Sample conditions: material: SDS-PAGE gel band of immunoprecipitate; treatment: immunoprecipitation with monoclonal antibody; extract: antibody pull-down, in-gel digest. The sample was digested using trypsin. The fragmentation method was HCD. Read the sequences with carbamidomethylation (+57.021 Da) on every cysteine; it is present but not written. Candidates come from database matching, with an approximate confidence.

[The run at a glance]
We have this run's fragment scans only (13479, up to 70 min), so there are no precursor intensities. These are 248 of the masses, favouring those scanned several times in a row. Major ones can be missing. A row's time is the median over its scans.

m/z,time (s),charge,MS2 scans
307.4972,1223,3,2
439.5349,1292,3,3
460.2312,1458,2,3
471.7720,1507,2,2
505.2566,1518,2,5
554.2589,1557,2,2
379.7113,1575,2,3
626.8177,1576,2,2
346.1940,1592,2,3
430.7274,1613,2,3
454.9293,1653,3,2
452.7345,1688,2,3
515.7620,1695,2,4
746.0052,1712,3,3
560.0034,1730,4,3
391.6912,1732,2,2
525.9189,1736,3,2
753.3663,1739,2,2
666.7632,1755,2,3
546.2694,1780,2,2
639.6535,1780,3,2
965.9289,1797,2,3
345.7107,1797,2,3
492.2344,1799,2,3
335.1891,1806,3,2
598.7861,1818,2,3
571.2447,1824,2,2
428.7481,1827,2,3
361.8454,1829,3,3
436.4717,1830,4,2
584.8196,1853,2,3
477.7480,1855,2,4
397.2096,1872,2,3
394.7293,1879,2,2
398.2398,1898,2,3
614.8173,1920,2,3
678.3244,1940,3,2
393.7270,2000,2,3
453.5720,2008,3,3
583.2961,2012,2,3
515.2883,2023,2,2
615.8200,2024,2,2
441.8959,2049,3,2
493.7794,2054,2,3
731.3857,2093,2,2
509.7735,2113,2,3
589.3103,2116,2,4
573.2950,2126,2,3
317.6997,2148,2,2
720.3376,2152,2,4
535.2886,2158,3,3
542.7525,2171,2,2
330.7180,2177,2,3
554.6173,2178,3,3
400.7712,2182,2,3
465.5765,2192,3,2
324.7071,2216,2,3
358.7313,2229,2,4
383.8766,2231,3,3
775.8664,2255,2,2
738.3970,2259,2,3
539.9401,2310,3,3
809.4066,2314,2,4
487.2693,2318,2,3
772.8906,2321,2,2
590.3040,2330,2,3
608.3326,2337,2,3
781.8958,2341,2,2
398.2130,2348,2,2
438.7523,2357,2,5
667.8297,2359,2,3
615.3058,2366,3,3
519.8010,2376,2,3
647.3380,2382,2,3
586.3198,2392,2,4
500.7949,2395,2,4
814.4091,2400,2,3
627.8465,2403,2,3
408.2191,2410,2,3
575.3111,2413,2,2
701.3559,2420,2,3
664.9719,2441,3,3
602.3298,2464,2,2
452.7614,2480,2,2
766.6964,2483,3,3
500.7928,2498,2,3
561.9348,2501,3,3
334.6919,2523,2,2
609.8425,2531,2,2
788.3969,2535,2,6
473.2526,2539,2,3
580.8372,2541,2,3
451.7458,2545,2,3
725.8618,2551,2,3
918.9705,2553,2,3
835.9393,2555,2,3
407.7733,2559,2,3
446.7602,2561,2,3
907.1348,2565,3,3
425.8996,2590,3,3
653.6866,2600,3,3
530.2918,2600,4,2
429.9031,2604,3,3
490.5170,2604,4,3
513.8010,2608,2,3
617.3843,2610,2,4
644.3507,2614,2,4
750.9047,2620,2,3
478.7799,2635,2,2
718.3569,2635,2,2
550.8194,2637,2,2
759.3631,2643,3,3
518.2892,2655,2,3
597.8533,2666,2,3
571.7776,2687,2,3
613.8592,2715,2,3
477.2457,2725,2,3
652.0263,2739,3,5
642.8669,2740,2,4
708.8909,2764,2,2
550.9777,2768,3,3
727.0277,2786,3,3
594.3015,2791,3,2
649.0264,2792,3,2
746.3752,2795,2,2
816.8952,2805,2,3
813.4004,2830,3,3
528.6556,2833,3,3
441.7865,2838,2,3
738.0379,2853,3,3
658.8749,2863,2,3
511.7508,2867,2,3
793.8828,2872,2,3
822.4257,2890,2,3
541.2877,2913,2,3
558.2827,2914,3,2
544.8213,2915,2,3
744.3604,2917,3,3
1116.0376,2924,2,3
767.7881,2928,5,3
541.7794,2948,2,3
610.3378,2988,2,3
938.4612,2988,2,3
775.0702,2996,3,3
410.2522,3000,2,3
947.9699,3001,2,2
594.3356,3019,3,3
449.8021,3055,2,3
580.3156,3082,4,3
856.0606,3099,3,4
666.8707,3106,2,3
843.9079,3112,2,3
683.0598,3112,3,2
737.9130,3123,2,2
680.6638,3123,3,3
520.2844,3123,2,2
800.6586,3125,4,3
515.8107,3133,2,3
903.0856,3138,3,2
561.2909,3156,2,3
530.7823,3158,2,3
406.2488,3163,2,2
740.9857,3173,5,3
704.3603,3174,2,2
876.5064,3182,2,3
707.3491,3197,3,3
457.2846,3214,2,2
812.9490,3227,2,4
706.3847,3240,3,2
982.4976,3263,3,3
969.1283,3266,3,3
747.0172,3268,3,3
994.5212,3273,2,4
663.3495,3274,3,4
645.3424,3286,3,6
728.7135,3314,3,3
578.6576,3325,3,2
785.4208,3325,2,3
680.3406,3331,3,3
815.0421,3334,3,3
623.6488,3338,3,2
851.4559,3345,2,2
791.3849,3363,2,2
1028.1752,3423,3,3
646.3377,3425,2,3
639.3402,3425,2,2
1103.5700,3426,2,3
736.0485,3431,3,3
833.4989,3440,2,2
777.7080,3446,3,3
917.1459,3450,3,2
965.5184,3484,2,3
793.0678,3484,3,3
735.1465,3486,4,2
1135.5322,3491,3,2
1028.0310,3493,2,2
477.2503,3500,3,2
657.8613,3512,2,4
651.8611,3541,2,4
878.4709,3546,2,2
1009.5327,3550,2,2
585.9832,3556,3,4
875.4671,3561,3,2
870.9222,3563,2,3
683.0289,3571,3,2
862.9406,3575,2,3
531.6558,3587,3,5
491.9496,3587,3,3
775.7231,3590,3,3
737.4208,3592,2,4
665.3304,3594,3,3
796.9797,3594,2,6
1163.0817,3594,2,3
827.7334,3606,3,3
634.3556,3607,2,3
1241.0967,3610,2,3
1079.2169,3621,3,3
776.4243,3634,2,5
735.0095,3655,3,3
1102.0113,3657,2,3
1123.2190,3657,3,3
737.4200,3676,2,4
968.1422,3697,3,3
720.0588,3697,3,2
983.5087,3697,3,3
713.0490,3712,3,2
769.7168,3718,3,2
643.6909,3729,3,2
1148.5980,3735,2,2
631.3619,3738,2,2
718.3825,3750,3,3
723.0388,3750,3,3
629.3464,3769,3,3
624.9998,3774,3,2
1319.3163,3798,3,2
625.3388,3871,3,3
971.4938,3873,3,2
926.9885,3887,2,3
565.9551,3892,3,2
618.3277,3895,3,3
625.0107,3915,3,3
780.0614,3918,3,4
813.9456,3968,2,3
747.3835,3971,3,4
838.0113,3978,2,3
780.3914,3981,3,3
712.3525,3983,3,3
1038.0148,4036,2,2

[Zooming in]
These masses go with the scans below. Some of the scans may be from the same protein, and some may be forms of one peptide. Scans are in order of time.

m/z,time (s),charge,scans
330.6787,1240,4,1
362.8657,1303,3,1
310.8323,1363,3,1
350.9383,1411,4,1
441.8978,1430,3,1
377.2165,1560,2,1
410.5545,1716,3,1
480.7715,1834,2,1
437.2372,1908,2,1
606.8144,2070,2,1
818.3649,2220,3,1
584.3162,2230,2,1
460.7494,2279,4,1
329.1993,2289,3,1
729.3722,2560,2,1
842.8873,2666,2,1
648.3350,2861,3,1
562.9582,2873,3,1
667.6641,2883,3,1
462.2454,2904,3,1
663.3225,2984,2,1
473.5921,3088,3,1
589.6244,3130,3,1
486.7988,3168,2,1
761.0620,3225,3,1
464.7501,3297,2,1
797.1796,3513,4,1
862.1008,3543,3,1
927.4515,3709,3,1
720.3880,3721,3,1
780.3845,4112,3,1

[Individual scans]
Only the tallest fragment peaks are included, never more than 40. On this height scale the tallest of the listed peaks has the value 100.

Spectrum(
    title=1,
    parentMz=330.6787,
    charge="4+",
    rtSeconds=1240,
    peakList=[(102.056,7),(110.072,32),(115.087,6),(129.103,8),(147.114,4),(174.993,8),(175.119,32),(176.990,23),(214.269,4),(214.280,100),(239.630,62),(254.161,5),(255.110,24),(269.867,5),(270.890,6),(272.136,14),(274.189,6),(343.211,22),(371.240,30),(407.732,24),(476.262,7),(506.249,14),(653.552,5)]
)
Peptide call: DRPHEGTRPVR - firm
From: Coronin-1A (CORO1A, P31146, Homo sapiens)
What each peak is: 175.12 [y1] | 110.07 [imm(H)] | 371.24 [y3] | 407.73 [y7++] | 255.11 [b2-NH3] | 343.21 [y6++] | 506.25 [b4] | 272.14 [b2] | 476.26 [y8++] | 102.06 [imm(E)] | 274.19 [y2] | 254.16 [int. RP]

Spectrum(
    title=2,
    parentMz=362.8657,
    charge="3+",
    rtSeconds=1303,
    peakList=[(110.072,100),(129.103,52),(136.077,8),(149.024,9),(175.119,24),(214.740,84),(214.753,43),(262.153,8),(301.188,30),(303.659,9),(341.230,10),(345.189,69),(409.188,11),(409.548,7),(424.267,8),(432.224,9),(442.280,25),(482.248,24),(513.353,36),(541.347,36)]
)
Peptide call: RLATVHM[Oxidation]SR - firm
From: Putative lipid scramblase CLPTM1 (CLPTM1, O96005, Homo sapiens)
What each peak is: 110.07 [imm(H)] | 345.19 [y3-CH4SO] | 513.35 [a5] | 541.35 [b5] | 442.28 [b4] | 482.25 [y4-CH4SO] | 175.12 [y1] | 409.19 [y3] | 341.23 [b3] | 424.27 [b4-H2O] | 262.15 [y2]

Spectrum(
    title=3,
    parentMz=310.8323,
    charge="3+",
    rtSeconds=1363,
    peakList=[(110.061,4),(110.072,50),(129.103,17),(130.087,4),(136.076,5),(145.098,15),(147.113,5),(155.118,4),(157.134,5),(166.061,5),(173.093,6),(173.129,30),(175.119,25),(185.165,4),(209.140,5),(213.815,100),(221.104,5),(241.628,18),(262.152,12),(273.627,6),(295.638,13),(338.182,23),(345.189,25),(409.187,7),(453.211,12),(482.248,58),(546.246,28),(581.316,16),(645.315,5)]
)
Compared with scan 2, this peptide measures about 156.10 Da lighter. Recurring here: scan 2's y1, y2 and y3.
Peptide call: LATVHM[Oxidation]SR - firm
From: Putative lipid scramblase CLPTM1 (CLPTM1, O96005, Homo sapiens)
What each peak is: 482.25 [y4-CH4SO] | 110.07 [imm(H)] | 546.25 [y4] | 345.19 [y3-CH4SO] | 175.12 [y1] | 338.18 [int. TVH] | 241.63 [y4-CH4SO++] | 581.32 [y5-CH4SO] | 262.15 [y2] | 409.19 [y3] | 273.63 [y4++] | 157.13 [a2] | 645.32 [y5]

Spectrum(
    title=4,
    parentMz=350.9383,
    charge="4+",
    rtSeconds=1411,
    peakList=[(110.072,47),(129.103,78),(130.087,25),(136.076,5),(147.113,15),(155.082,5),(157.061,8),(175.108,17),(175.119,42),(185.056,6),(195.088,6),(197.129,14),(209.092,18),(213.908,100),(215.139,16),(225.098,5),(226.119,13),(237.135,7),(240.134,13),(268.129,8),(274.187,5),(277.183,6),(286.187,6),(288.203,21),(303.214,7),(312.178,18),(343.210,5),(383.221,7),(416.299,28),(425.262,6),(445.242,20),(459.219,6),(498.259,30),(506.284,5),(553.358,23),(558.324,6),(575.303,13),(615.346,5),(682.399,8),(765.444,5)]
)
Peptide call: SNKEIM[Oxidation]EHIRK - firm
From: Small ribosomal subunit protein mS25 (MRPS25, P82663, Homo sapiens)
What each peak is: 129.10 [y1-H2O] | 110.07 [imm(H)] | 416.30 [y3] | 130.09 [y1-NH3] | 553.36 [y4] | 147.11 [y1] | 682.40 [y5] | 303.21 [y2] | 459.22 [b4] | 185.06 [b2-NH3] | 277.18 [y4++] | 286.19 [y2-NH3]

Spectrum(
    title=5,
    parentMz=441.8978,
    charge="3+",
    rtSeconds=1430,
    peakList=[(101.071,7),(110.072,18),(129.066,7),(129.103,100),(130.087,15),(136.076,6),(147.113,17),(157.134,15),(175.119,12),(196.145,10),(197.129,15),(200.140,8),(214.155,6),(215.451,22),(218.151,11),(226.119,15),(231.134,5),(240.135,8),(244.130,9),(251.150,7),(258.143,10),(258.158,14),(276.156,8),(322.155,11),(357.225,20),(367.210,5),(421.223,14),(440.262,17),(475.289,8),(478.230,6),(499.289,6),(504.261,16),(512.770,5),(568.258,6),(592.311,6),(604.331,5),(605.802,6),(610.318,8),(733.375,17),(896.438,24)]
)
Peptide call: LADKYEEAKEK - firm
From: Nuclear pore complex protein Nup88 (NUP88, Q99567, Homo sapiens)
What each peak is: 129.10 [y1-H2O] | 896.44 [y7] | 147.11 [y1] | 733.38 [y6] | 504.26 [y8-NH3++] | 130.09 [y1-NH3] | 157.13 [a2] | 258.14 [y2-H2O] | 276.16 [y2] | 475.29 [y4] | 136.08 [imm(Y)] | 478.23 [int. ADKY] | 605.80 [y10++] | 512.77 [y8++] | 604.33 [y5]

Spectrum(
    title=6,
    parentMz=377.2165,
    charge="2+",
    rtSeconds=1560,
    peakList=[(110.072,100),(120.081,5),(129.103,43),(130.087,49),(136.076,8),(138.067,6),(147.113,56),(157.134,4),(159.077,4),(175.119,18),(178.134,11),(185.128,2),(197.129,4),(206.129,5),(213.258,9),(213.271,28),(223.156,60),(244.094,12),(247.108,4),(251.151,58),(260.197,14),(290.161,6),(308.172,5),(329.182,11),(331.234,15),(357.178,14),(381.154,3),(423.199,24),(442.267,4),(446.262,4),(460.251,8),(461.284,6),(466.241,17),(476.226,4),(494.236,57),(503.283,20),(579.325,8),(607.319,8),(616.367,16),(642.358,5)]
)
Peptide call: HLGN[Deamidated]AIK - firm
From: Nuclear pore complex protein Nup88 (NUP88, Q99567, Homo sapiens)
What each peak is: 110.07 [imm(H)] | 223.16 [a2] | 251.15 [b2] | 494.24 [b5] | 147.11 [y1] | 130.09 [y1-NH3] | 129.10 [y1-H2O] | 423.20 [b4] | 503.28 [y5] | 466.24 [a5] | 616.37 [y6] | 331.23 [y3] | 357.18 [int. LGN[Deamidated]A] | 260.20 [y2] | 244.09 [int. GN[Deamidated]A] | 607.32 [b6] | 579.33 [a6] | 290.16 [b3-H2O] | 308.17 [b3] | 446.26 [y4] | 476.23 [b5-H2O] | 157.13 [int. AI-CO] | 185.13 [int. AI]

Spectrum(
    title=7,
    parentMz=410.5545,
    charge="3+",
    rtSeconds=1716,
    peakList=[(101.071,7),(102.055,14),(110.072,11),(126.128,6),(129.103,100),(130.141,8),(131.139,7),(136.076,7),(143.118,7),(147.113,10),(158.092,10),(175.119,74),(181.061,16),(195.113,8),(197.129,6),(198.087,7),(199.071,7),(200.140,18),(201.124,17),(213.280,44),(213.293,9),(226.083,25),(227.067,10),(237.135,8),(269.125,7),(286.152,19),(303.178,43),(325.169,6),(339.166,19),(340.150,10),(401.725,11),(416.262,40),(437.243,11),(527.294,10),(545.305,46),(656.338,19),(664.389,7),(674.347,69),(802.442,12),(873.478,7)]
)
Peptide call: QDLAKEEIQR - firm
From: Nuclear pore complex protein Nup88 (NUP88, Q99567, Homo sapiens)
What each peak is: 175.12 [y1] | 674.35 [y5] | 545.31 [y4] | 303.18 [y2] | 416.26 [y3] | 226.08 [b2-H2O] | 286.15 [y2-NH3] | 339.17 [b3-H2O] | 656.34 [y5-H2O] | 200.14 [int. AK] | 102.06 [imm(E)] | 802.44 [y6] | 401.73 [y6++] | 437.24 [y7++] | 158.09 [y1-NH3] | 527.29 [y4-H2O] | 227.07 [b2-NH3] | 340.15 [b3-NH3] | 101.07 [a1] | 873.48 [y7]

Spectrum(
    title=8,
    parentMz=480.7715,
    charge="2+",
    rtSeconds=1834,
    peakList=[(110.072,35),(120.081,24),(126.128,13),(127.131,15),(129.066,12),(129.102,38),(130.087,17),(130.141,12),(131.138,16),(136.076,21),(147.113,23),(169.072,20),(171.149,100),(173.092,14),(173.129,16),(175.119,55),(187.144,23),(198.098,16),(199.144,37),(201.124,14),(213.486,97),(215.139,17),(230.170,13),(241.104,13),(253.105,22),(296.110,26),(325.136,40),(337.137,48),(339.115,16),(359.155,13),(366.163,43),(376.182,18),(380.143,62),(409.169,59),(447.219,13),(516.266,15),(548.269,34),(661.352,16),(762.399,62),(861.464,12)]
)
Peptide call: VVTLTANDK - firm
From: Transmembrane 7 superfamily member 3 (TM7SF3, Q9NS93, Homo sapiens)
What each peak is: 171.15 [a2] | 762.40 [y7] | 129.10 [y1-H2O] | 199.14 [b2] | 548.27 [y5] | 147.11 [y1] | 376.18 [y3] | 130.09 [y1-NH3] | 661.35 [y6] | 447.22 [y4] | 359.16 [y3-NH3] | 861.46 [y8]

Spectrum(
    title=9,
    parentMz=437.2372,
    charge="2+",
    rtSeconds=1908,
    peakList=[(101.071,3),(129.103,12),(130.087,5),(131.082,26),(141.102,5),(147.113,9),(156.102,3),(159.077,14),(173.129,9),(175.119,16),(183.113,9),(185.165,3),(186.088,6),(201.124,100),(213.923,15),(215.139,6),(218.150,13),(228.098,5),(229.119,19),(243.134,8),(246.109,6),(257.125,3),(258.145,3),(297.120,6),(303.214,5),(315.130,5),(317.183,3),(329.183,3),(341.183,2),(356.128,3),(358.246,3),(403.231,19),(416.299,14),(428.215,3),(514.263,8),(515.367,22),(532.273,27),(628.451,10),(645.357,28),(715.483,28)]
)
Peptide call: DLLEGQAK - firm
From: Mitochondrial import inner membrane translocase subunit TIM14 (DNAJC19, Q96DA6, Homo sapiens)
What each peak is: 201.12 [a2] | 645.36 [y6] | 532.27 [y5] | 403.23 [y4] | 229.12 [b2] | 218.15 [y2] | 129.10 [y1-H2O] | 147.11 [y1] | 514.26 [y5-H2O] | 243.13 [int. LE] | 297.12 [int. EGQ-H2O] | 215.14 [int. LE-CO] | 186.09 [int. GQ] | 315.13 [int. EGQ] | 130.09 [y1-NH3] | 329.18 [y3-NH3] | 101.07 [imm(Q)] | 428.22 [int. LEGQ] | 257.13 [int. GQA]

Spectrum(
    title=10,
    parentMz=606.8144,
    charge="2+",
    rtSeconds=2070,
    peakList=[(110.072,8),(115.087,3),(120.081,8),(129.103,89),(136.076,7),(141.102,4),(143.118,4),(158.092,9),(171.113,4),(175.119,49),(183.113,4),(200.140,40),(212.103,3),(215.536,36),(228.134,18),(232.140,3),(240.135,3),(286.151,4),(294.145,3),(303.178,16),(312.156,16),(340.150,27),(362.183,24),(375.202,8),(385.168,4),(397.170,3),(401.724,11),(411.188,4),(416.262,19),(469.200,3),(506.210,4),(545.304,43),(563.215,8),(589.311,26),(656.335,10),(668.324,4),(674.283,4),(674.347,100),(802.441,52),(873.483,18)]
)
Relative to scan 7, this peptide measures about 17.03 Da lighter. Recurring here: that scan's y1, y2, y3, y4, y5, y6, y6++ and y7.
Peptide call: [Gln->pyro-Glu]-QDLAKEEIQR - firm
From: Nuclear pore complex protein Nup88 (NUP88, Q99567, Homo sapiens)
What each peak is: 674.35 [y5] | 802.44 [y6] | 175.12 [y1] | 545.30 [y4] | 200.14 [int. AK] | 340.15 [b3] | 416.26 [y3] | 873.48 [y7] | 303.18 [y2] | 312.16 [a3] | 401.72 [y6++] | 656.34 [y5-H2O] | 158.09 [y1-NH3] | 286.15 [y2-NH3] | 668.32 [b6] | 411.19 [b4]

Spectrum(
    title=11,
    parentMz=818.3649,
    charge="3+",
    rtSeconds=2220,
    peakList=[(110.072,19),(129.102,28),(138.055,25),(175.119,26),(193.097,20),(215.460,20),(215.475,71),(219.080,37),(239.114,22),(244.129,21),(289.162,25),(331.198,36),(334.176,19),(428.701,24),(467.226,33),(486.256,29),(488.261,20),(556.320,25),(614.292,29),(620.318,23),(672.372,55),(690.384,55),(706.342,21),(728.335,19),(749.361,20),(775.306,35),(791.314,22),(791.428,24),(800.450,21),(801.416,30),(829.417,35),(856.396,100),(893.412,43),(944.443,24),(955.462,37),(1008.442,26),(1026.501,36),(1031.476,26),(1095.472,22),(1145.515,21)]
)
Peptide call: HTVEFNQVAM[Oxidation]ANSDGSEAM[Oxidation]LNR - firm
From: CCR4-NOT transcription complex subunit 6-like (CNOT6L, Q96LI5, Homo sapiens)
What each peak is: 856.40 [b7] | 893.41 [y8] | 955.46 [b8] | 219.08 [int. AM[Oxidation]] | 1026.50 [b9] | 829.42 [y8-CH4SO] | 467.23 [b4] | 614.29 [b5] | 1031.48 [y10-CH4SO] | 1008.44 [y9] | 175.12 [y1] | 289.16 [y2] | 556.32 [y5-CH4SO] | 944.44 [y9-CH4SO] | 428.70 [b7++] | 620.32 [y5] | 1095.47 [y10] | 239.11 [b2] | 1145.52 [y11-CH4SO] | 749.36 [y6] | 110.07 [imm(H)] | 728.34 [b6]

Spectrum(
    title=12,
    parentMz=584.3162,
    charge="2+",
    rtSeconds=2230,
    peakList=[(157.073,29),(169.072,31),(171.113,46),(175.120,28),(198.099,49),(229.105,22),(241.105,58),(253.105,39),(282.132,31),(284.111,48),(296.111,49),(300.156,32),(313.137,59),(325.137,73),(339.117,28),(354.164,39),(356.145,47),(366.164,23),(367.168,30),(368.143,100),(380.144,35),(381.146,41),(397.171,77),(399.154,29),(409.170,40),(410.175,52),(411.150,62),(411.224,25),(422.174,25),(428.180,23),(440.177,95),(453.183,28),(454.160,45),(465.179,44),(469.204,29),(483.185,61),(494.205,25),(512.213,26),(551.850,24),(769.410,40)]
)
Peptide call: LGEVGSTLYTK - good
From: LIM domain only protein 3 (LMO3, Q8TAP4, Homo sapiens) (or a close relative)
What each peak is: 171.11 [b2] | 769.41 [y7] | 300.16 [b3] | 411.22 [y3]

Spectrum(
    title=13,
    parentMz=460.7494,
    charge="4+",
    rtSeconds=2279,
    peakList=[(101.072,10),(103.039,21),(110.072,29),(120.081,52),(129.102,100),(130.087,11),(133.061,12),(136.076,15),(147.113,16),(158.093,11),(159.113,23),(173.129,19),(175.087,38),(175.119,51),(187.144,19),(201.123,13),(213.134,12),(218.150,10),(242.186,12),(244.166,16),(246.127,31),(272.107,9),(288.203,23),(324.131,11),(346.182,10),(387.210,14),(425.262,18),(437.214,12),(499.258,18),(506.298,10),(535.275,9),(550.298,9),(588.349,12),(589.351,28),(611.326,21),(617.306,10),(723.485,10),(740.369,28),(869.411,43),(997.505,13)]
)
Peptide call: KCIQSILKEEGEHIR - firm
From: Nuclear pore complex protein Nup88 (NUP88, Q99567, Homo sapiens)
What each peak is: 175.12 [y1] | 869.41 [y7] | 110.07 [imm(H)] | 740.37 [y6] | 288.20 [y2] | 611.33 [y5] | 425.26 [y3] | 499.26 [y8++] | 997.51 [y8] | 213.13 [y3++] | 437.21 [int. GEHI] | 324.13 [int. GEH] | 158.09 [y1-NH3] | 617.31 [b5] | 101.07 [imm(Q)] | 272.11 [b2-NH3]

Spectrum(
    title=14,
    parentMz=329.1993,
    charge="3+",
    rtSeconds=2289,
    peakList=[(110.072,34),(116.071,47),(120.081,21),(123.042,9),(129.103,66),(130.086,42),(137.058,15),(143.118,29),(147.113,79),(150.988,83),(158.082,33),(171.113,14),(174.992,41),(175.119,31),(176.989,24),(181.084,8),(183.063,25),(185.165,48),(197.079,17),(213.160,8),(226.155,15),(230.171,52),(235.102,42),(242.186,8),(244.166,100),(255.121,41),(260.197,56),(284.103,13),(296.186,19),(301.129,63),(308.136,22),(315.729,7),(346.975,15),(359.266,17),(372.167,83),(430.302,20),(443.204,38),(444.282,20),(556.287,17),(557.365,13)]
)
Peptide call: YHAALAVLK - firm
From: Peroxisomal membrane protein 4 (PXMP4, Q9Y6I8, Homo sapiens)
What each peak is: 372.17 [b3] | 147.11 [y1] | 129.10 [y1-H2O] | 301.13 [b2] | 260.20 [y2] | 130.09 [y1-NH3] | 443.20 [b4] | 110.07 [imm(H)] | 430.30 [y4] | 556.29 [b5] | 359.27 [y3] | 242.19 [y2-H2O]

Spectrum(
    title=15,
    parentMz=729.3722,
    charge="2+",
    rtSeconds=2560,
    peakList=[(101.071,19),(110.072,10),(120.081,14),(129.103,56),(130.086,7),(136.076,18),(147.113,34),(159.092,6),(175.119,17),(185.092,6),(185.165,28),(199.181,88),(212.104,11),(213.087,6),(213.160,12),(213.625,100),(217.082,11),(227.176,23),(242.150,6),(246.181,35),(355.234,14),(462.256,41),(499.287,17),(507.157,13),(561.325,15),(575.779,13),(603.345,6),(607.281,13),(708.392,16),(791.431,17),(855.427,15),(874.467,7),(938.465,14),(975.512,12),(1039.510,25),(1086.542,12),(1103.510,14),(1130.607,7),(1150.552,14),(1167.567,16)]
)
Peptide call: LIQTM[Oxidation]M[Oxidation]FVSEVK - firm
From: CCR4-NOT transcription complex subunit 6-like (CNOT6L, Q96LI5, Homo sapiens)
What each peak is: 199.18 [a2] | 129.10 [y1-H2O] | 462.26 [y4] | 246.18 [y2] | 147.11 [y1] | 1039.51 [y9-CH4SO] | 227.18 [b2] | 101.07 [imm(Q)] | 791.43 [y7-CH4SO] | 1167.57 [y10-CH4SO] | 708.39 [y6] | 855.43 [y7] | 561.33 [y5] | 120.08 [imm(F)] | 938.47 [y8-CH4SO] | 1103.51 [y9] | 355.23 [b3] | 607.28 [y10-H2O++] | 217.08 [int. SE] | 130.09 [y1-NH3] | 242.15 [int. IQ]

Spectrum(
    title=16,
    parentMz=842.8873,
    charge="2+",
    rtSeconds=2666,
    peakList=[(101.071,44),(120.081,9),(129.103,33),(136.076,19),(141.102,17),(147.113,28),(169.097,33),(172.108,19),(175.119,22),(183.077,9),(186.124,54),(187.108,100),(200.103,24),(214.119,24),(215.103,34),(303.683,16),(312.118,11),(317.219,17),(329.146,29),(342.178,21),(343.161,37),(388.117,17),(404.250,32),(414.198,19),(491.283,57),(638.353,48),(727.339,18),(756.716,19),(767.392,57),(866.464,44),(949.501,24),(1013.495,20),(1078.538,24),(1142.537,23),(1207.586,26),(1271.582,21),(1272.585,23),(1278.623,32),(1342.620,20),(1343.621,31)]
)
Peptide call: no reliable match
Several fragments fit a peptide of similar m/z: NVQAEEM[Oxidation]VEFSSGLK/2 at m/z 842.40, with 147.11 [y1] | 214.12 [b2] | 317.22 [y3] | 342.18 [b3] | 404.25 [y4] | 491.28 [y5] | 638.35 [y6] | 767.39 [y7] | 866.46 [y8] | 1013.50 [y9] | 1142.54 [y10] | 1271.58 [y11] | 1342.62 [y12]

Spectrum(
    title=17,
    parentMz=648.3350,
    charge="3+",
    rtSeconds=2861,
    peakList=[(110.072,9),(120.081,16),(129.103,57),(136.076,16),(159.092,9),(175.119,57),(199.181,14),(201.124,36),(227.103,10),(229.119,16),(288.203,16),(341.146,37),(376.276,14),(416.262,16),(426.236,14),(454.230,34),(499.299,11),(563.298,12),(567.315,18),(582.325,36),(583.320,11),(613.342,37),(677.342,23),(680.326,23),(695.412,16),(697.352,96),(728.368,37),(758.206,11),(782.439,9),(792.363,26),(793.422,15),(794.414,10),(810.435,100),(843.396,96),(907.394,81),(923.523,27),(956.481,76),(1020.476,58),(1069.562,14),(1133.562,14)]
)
Peptide call: DLKPENILLDDNM[Oxidation]QIR - firm
From: Phosphorylase b kinase gamma catalytic chain, liver/testis isoform (PHKG2, P15735, Homo sapiens)
What each peak is: 810.44 [b7] | 843.40 [y7-CH4SO] | 697.35 [b6] | 907.39 [y7] | 956.48 [y8-CH4SO] | 1020.48 [y8] | 175.12 [y1] | 728.37 [y6-CH4SO] | 341.15 [int. PEN] | 613.34 [y5-CH4SO] | 201.12 [a2] | 454.23 [int. PENI] | 923.52 [b8] | 792.36 [y6] | 677.34 [y5] | 680.33 [b6-NH3] | 567.32 [b10-H2O++] | 288.20 [y2] | 416.26 [y3] | 229.12 [b2] | 1133.56 [y9] | 1069.56 [y9-CH4SO] | 563.30 [y4] | 499.30 [y4-CH4SO] | 227.10 [int. PE] | 782.44 [a7]

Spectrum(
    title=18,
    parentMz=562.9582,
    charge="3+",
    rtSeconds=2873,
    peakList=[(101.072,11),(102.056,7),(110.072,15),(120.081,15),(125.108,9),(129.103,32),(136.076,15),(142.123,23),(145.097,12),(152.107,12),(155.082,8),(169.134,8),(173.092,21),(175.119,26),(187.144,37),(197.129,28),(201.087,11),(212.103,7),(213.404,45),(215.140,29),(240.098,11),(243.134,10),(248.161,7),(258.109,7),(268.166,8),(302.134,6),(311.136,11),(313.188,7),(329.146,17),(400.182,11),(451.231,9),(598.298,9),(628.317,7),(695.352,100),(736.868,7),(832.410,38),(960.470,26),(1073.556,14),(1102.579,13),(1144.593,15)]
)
Peptide call: LTAEQALQHPFFER - firm
From: Phosphorylase b kinase gamma catalytic chain, liver/testis isoform (PHKG2, P15735, Homo sapiens)
What each peak is: 695.35 [y5] | 832.41 [y6] | 187.14 [a2] | 215.14 [b2] | 197.13 [b2-H2O] | 960.47 [y7] | 175.12 [y1] | 173.09 [int. TA] | 329.15 [int. AEQ] | 1144.59 [y9] | 120.08 [imm(F)] | 110.07 [imm(H)] | 1073.56 [y8] | 145.10 [int. TA-CO] | 400.18 [int. AEQA] | 201.09 [int. AE] | 311.14 [int. AEQ-H2O] | 240.10 [int. EQ-H2O] | 101.07 [imm(Q)] | 451.23 [y3] | 598.30 [y4] | 268.17 [b3-H2O] | 155.08 [int. TA-H2O] | 736.87 [y12++] | 628.32 [y10-NH3++] | 313.19 [int. QAL] | 258.11 [int. EQ] | 102.06 [imm(E)] | 302.13 [int. TAE]

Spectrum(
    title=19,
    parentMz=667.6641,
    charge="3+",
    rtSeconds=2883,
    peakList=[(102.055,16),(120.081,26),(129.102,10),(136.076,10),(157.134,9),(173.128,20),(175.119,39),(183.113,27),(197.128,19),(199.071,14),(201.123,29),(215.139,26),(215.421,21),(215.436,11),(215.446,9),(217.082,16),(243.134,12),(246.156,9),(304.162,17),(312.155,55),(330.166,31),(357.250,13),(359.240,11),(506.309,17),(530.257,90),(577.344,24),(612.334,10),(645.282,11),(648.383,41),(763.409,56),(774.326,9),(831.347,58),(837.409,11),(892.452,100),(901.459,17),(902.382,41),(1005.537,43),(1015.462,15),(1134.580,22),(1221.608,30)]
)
Peptide call: AAVQELSSSILAGEDPEER - firm
From: Presenilin-1 (PSEN1, P49768, Homo sapiens)
What each peak is: 530.26 [y4] | 831.35 [y7] | 312.16 [int. ELS-H2O] | 902.38 [y8] | 175.12 [y1] | 330.17 [int. ELS] | 304.16 [y2] | 102.06 [imm(E)] | 1015.46 [y9] | 645.28 [y5] | 612.33 [b6] | 774.33 [y6]

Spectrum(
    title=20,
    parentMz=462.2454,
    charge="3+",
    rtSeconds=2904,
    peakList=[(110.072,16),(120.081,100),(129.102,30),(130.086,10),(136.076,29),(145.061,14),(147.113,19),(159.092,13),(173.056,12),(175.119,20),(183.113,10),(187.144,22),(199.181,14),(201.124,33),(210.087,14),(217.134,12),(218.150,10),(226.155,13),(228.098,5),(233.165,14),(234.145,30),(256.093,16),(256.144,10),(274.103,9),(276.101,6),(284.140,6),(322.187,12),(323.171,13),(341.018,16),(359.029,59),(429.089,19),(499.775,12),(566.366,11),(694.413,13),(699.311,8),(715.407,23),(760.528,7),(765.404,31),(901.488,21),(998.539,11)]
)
Peptide call: DGTIPWLRPDSK - firm
From: S-adenosylmethionine synthase (mat1a, Q7ZW04, Danio rerio)
What each peak is: 765.40 [int. PWLRPD] | 234.15 [y2] | 129.10 [y1-H2O] | 715.41 [y6] | 901.49 [y7] | 147.11 [y1] | 256.09 [b3-H2O] | 145.06 [a2] | 159.09 [imm(W)] | 499.78 [y8++] | 173.06 [b2] | 998.54 [y8] | 130.09 [y1-NH3] | 274.10 [b3]

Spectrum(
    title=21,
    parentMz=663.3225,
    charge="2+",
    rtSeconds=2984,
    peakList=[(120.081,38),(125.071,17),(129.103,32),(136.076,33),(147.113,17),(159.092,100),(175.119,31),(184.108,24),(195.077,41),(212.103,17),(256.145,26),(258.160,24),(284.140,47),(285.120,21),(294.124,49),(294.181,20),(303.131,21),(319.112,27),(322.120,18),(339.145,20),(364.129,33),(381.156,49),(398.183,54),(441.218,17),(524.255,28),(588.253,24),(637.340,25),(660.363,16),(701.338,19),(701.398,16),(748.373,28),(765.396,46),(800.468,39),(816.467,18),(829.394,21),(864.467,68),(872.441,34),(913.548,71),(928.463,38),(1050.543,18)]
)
Peptide call: NPWVQIM[Oxidation]M[Oxidation]FK - firm
From: Small ribosomal subunit protein mS25 (MRPS25, P82663, Homo sapiens)
What each peak is: 159.09 [imm(W)] | 864.47 [y7-CH4SO] | 398.18 [b3] | 381.16 [b3-NH3] | 765.40 [y6-CH4SO] | 195.08 [b2-NH3] | 120.08 [imm(F)] | 928.46 [y7] | 129.10 [y1-H2O] | 524.26 [y4-CH4SO] | 637.34 [y5-CH4SO] | 588.25 [y4] | 184.11 [a2] | 829.39 [y6] | 294.18 [y2] | 701.34 [y5] | 1050.54 [y8-CH4SO] | 147.11 [y1] | 212.10 [b2] | 441.22 [y3]

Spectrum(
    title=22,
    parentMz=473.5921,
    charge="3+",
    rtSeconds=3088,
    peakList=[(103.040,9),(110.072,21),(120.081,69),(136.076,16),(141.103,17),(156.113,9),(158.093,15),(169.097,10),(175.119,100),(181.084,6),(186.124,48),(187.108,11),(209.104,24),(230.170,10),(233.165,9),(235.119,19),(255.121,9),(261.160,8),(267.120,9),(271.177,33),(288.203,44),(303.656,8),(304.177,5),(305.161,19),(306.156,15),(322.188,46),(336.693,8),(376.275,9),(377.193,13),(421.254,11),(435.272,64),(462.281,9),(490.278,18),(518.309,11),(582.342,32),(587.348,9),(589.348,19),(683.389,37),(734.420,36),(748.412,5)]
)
Peptide call: APHALVM[Oxidation]TFLFR - firm
From: Peroxisomal membrane protein 4 (PXMP4, Q9Y6I8, Homo sapiens)
What each peak is: 175.12 [y1] | 120.08 [imm(F)] | 435.27 [y3] | 322.19 [y2] | 683.39 [y5] | 582.34 [y4] | 209.10 [int. HA] | 110.07 [imm(H)] | 305.16 [y2-NH3] | 235.12 [int. PH] | 589.35 [b6] | 490.28 [b5] | 141.10 [a2] | 306.16 [b3] | 158.09 [y1-NH3] | 377.19 [b4] | 421.25 [int. HALV] | 518.31 [int. PHALV] | 169.10 [b2] | 233.17 [int. FL-CO] | 462.28 [a5] | 261.16 [int. FL] | 304.18 [y2-H2O]

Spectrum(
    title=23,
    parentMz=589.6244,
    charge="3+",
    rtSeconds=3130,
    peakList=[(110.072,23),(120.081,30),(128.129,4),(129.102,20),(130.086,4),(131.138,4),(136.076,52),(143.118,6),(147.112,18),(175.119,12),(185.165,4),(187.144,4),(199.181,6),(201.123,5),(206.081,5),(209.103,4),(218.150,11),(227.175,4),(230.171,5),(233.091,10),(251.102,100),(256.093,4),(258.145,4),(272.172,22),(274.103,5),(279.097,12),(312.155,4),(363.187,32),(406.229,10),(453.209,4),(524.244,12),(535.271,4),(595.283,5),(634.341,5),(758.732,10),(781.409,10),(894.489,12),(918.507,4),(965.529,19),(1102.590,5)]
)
Peptide call: DYADSIHAIFVETSAK - firm
From: Ras-related protein Rab-22A (RAB22A, Q9UL26, Homo sapiens)
What each peak is: 251.10 [a2] | 136.08 [imm(Y)] | 120.08 [imm(F)] | 110.07 [imm(H)] | 129.10 [y1-H2O] | 965.53 [y9] | 147.11 [y1] | 279.10 [b2] | 894.49 [y8] | 218.15 [y2] | 781.41 [y7] | 406.23 [y4] | 201.12 [y2-NH3] | 634.34 [y6] | 274.10 [int. ADS] | 1102.59 [y10] | 535.27 [y5] | 130.09 [y1-NH3] | 256.09 [int. ADS-H2O] | 209.10 [int. HA] | 453.21 [int. DSIH]

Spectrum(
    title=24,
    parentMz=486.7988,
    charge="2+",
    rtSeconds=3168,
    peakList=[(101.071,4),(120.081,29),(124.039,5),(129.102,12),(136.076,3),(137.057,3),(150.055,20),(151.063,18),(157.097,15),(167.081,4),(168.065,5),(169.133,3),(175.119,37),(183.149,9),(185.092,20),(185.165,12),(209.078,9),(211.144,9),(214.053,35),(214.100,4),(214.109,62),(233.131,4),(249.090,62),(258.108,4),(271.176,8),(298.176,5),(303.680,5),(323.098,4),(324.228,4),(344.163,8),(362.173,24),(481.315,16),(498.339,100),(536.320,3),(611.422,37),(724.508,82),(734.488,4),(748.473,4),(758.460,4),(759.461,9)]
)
Peptide call: TM[Oxidation]LLPLLR - firm
From: CDP-diacylglycerol--glycerol-3-phosphate 3-phosphatidyltransferase, mitochondrial (PGS1, Q32NB8, Homo sapiens)
What each peak is: 498.34 [y4] | 724.51 [y6] | 249.09 [b2] | 611.42 [y5] | 175.12 [y1] | 362.17 [b3] | 185.09 [b2-CH4SO] | 481.32 [y4-NH3] | 183.15 [int. LP-CO] | 211.14 [int. LP] | 344.16 [b3-H2O] | 271.18 [y2-NH3] | 298.18 [b3-CH4SO] | 324.23 [int. LLP]

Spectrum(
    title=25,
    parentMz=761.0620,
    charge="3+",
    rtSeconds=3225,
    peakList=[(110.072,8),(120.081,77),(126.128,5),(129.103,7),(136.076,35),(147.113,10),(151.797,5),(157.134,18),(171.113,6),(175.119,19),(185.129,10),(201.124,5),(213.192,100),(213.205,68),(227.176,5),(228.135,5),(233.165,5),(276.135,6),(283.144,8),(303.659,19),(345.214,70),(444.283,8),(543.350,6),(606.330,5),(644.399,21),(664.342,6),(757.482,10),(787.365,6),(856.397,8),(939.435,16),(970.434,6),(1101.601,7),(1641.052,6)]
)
Peptide call: IAIDHNQM[Oxidation]FQYFITVVPTK - firm
From: Endoplasmic reticulum-Golgi intermediate compartment protein 2 (ERGIC2, Q96RQ1, Homo sapiens)
What each peak is: 120.08 [imm(F)] | 345.21 [y3] | 136.08 [imm(Y)] | 644.40 [y6] | 157.13 [a2] | 939.44 [b8] | 757.48 [y7] | 147.11 [y1] | 185.13 [b2] | 444.28 [y4] | 110.07 [imm(H)] | 129.10 [y1-H2O] | 276.14 [int. FQ] | 664.34 [b6] | 543.35 [y5] | 201.12 [int. TV]

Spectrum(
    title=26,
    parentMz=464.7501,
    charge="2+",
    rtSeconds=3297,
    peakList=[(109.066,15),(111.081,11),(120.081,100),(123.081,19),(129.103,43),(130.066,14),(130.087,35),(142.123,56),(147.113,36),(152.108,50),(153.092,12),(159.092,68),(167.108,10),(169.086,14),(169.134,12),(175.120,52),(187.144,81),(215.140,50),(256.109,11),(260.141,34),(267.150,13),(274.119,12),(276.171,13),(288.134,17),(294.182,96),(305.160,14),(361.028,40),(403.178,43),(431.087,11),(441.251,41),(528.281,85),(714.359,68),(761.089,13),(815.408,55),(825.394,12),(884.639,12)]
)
Peptide call: LTWSFFK - firm
From: Man(5)GlcNAc(2)-PP-dolichol translocation protein RFT1 (RFT1, Q96AA3, Homo sapiens)
What each peak is: 120.08 [imm(F)] | 294.18 [y2] | 528.28 [y4] | 187.14 [a2] | 159.09 [imm(W)] | 714.36 [y5] | 815.41 [y6] | 215.14 [b2] | 129.10 [y1-H2O] | 441.25 [y3] | 147.11 [y1] | 130.09 [y1-NH3] | 260.14 [int. TW-CO] | 288.13 [int. TW] | 276.17 [y2-H2O] | 274.12 [int. WS] | 256.11 [int. WS-H2O]

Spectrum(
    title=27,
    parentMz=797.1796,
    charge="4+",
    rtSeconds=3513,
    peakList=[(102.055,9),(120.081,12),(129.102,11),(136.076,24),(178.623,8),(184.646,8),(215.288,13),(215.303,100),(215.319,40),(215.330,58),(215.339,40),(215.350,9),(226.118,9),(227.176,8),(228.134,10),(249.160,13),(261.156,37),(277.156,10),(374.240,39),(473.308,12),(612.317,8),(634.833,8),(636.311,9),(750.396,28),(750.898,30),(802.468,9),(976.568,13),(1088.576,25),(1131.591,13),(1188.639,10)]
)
Peptide call: IYSLREPQTPTNVIILSEAEEESLVLNK - good
From: Nuclear pore complex protein Nup88 (NUP88, Q99567, Homo sapiens)
What each peak is: 374.24 [y3] | 261.16 [y2] | 750.90 [b13++ 13C] | 750.40 [b13++] | 1088.58 [b9] | 136.08 [imm(Y)] | 249.16 [a2] | 1131.59 [y10] | 473.31 [y4] | 129.10 [y1-H2O] | 277.16 [b2] | 102.06 [imm(E)] | 802.47 [y7] | 634.83 [b11-H2O++]

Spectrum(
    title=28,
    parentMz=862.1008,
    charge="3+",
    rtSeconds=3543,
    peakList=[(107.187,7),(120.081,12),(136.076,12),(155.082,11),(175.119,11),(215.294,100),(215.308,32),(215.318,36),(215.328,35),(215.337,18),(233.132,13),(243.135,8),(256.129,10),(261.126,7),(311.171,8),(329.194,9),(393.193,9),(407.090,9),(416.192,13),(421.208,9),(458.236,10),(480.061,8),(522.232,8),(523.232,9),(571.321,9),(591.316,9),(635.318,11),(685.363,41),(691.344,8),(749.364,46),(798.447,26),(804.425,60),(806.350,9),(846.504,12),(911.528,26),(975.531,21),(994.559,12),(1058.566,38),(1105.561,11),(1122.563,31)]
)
Peptide call: VGGPPPEGLPGFNSGVM[Oxidation]LLNLEAM[Oxidation]R - good
From: Xyloside xylosyltransferase 1 (XXYLT1, Q8NBI6, Homo sapiens)
What each peak is: 804.43 [b9] | 749.36 [y6] | 685.36 [y6-CH4SO] | 1058.57 [y9-CH4SO] | 1122.56 [y9] | 798.45 [y7-CH4SO] | 911.53 [y8-CH4SO] | 975.53 [y8] | 416.19 [int. PGFN] | 120.08 [imm(F)] | 175.12 [y1] | 635.32 [y5] | 1105.56 [b12] | 458.24 [y4-CH4SO] | 591.32 [int. PPPEGL] | 329.19 [y3-CH4SO] | 393.19 [y3] | 421.21 [int. PPPE] | 571.32 [y5-CH4SO] | 691.34 [b8] | 522.23 [y4] | 311.17 [b4]

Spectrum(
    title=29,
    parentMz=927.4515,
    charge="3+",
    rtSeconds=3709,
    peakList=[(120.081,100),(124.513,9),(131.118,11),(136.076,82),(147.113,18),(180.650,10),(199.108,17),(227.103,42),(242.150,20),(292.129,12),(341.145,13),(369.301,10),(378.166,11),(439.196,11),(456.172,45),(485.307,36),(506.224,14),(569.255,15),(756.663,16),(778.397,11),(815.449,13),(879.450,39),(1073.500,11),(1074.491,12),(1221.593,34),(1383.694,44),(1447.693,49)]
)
Peptide call: LQYDVYQYFLPENDLTEEM[Oxidation]LLK - good
From: Transmembrane 7 superfamily member 3 (TM7SF3, Q9NS93, Homo sapiens)
What each peak is: 120.08 [imm(F)] | 136.08 [imm(Y)] | 1447.69 [y12] | 456.17 [int. PEND] | 1383.69 [y12-CH4SO] | 227.10 [int. PE] | 879.45 [y7] | 1221.59 [y10] | 242.15 [b2] | 147.11 [y1] | 199.11 [int. PE-CO] | 569.26 [int. PENDL] | 506.22 [int. QYDV] | 815.45 [y7-CH4SO] | 341.15 [int. PEN] | 292.13 [int. QY] | 1073.50 [b8] | 778.40 [y6] | 439.20 [int. QYF] | 378.17 [int. YDV]

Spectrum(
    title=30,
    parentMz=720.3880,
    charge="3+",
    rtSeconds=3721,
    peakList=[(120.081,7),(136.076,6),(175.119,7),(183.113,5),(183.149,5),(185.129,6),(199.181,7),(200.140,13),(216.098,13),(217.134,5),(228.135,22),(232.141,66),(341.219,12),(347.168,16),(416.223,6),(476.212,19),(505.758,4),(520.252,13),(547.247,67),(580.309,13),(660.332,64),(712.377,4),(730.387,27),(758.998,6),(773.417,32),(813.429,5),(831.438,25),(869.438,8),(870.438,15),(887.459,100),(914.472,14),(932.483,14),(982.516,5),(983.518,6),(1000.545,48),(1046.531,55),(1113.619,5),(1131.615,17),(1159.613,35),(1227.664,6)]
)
Peptide call: unidentified
Several fragments fit a peptide of similar m/z: ERFSPLTTNLINLLAENGR/3 at m/z 720.06, with 175.12 [y1] | 232.14 [y2] | 520.25 [b4] | 730.39 [b6] | 831.44 [b7] | 932.48 [b8] | 1046.53 [b9] | 1159.61 [b10]

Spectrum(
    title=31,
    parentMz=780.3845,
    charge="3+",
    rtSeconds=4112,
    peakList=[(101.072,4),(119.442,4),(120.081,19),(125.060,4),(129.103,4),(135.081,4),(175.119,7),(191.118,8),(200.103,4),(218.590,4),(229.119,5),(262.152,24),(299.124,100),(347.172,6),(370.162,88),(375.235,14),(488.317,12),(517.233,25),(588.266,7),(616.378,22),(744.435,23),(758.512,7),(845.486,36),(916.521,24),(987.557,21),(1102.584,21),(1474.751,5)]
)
Peptide call: no peptide assigned

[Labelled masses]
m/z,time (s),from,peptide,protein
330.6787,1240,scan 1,DRPHEGTRPVR,CORO1A
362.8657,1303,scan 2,RLATVHM[Oxidation]SR,CLPTM1
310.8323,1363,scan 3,LATVHM[Oxidation]SR,CLPTM1
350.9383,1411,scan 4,SNKEIM[Oxidation]EHIRK,MRPS25
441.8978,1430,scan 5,LADKYEEAKEK,NUP88
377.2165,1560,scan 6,HLGN[Deamidated]AIK,NUP88
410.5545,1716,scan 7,QDLAKEEIQR,NUP88
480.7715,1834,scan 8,VVTLTANDK,TM7SF3
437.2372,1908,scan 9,DLLEGQAK,DNAJC19
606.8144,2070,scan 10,[Gln->pyro-Glu]-QDLAKEEIQR,NUP88
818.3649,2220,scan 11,HTVEFNQVAM[Oxidation]ANSDGSEAM[Oxidation]LNR,CNOT6L
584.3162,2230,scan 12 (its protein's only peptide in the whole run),LGEVGSTLYTK,LMO3 (or a close relative) (rests on one peptide)
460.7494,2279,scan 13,KCIQSILKEEGEHIR,NUP88
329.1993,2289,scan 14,YHAALAVLK,PXMP4
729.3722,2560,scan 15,LIQTM[Oxidation]M[Oxidation]FVSEVK,CNOT6L
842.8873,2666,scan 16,unknown,-
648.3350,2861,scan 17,DLKPENILLDDNM[Oxidation]QIR,PHKG2
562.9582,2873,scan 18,LTAEQALQHPFFER,PHKG2
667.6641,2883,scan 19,AAVQELSSSILAGEDPEER,PSEN1
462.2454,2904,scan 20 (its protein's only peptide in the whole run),DGTIPWLRPDSK,mat1a (rests on one peptide)
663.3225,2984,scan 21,NPWVQIM[Oxidation]M[Oxidation]FK,MRPS25
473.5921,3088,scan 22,APHALVM[Oxidation]TFLFR,PXMP4
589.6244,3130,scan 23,DYADSIHAIFVETSAK,RAB22A
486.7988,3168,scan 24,TM[Oxidation]LLPLLR,PGS1
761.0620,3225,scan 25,IAIDHNQM[Oxidation]FQYFITVVPTK,ERGIC2
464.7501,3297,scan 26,LTWSFFK,RFT1
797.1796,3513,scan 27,IYSLREPQTPTNVIILSEAEEESLVLNK,NUP88
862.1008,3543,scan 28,VGGPPPEGLPGFNSGVM[Oxidation]LLNLEAM[Oxidation]R,XXYLT1
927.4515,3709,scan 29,LQYDVYQYFLPENDLTEEM[Oxidation]LLK,TM7SF3
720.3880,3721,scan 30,unknown,-
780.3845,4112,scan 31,unknown,-

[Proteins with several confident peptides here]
- Scans 2 and 3: 2 peptides of Putative lipid scramblase CLPTM1 (CLPTM1, O96005, Homo sapiens). These scans cover residues 187-195 of its 669 residues.
- Scans 4 and 21: 2 peptides of Small ribosomal subunit protein mS25 (MRPS25, P82663, Homo sapiens). These scans cover residues 59-68 and 94-104 of its 173 residues.
- Scans 5, 6, 7, 10, 13 and 27: 5 peptides of Nuclear pore complex protein Nup88 (NUP88, Q99567, Homo sapiens). These scans cover residues 199-226, 580-589, 622-632, 674-680 and 712-726 of its 741 residues.
- Scans 8 and 29: 2 peptides of Transmembrane 7 superfamily member 3 (TM7SF3, Q9NS93, Homo sapiens). These scans cover residues 192-213 and 231-239 of its 570 residues.
- Scans 11 and 15: 2 peptides of CCR4-NOT transcription complex subunit 6-like (CNOT6L, Q96LI5, Homo sapiens). These scans cover residues 298-319 and 372-383 of its 555 residues.
- Scans 14 and 22: 2 peptides of Peroxisomal membrane protein 4 (PXMP4, Q9Y6I8, Homo sapiens). These scans cover residues 23-31 and 45-56 of its 212 residues.
- Scans 17 and 18: 2 peptides of Phosphorylase b kinase gamma catalytic chain, liver/testis isoform (PHKG2, P15735, Homo sapiens). These scans cover residues 153-168 and 280-293 of its 406 residues.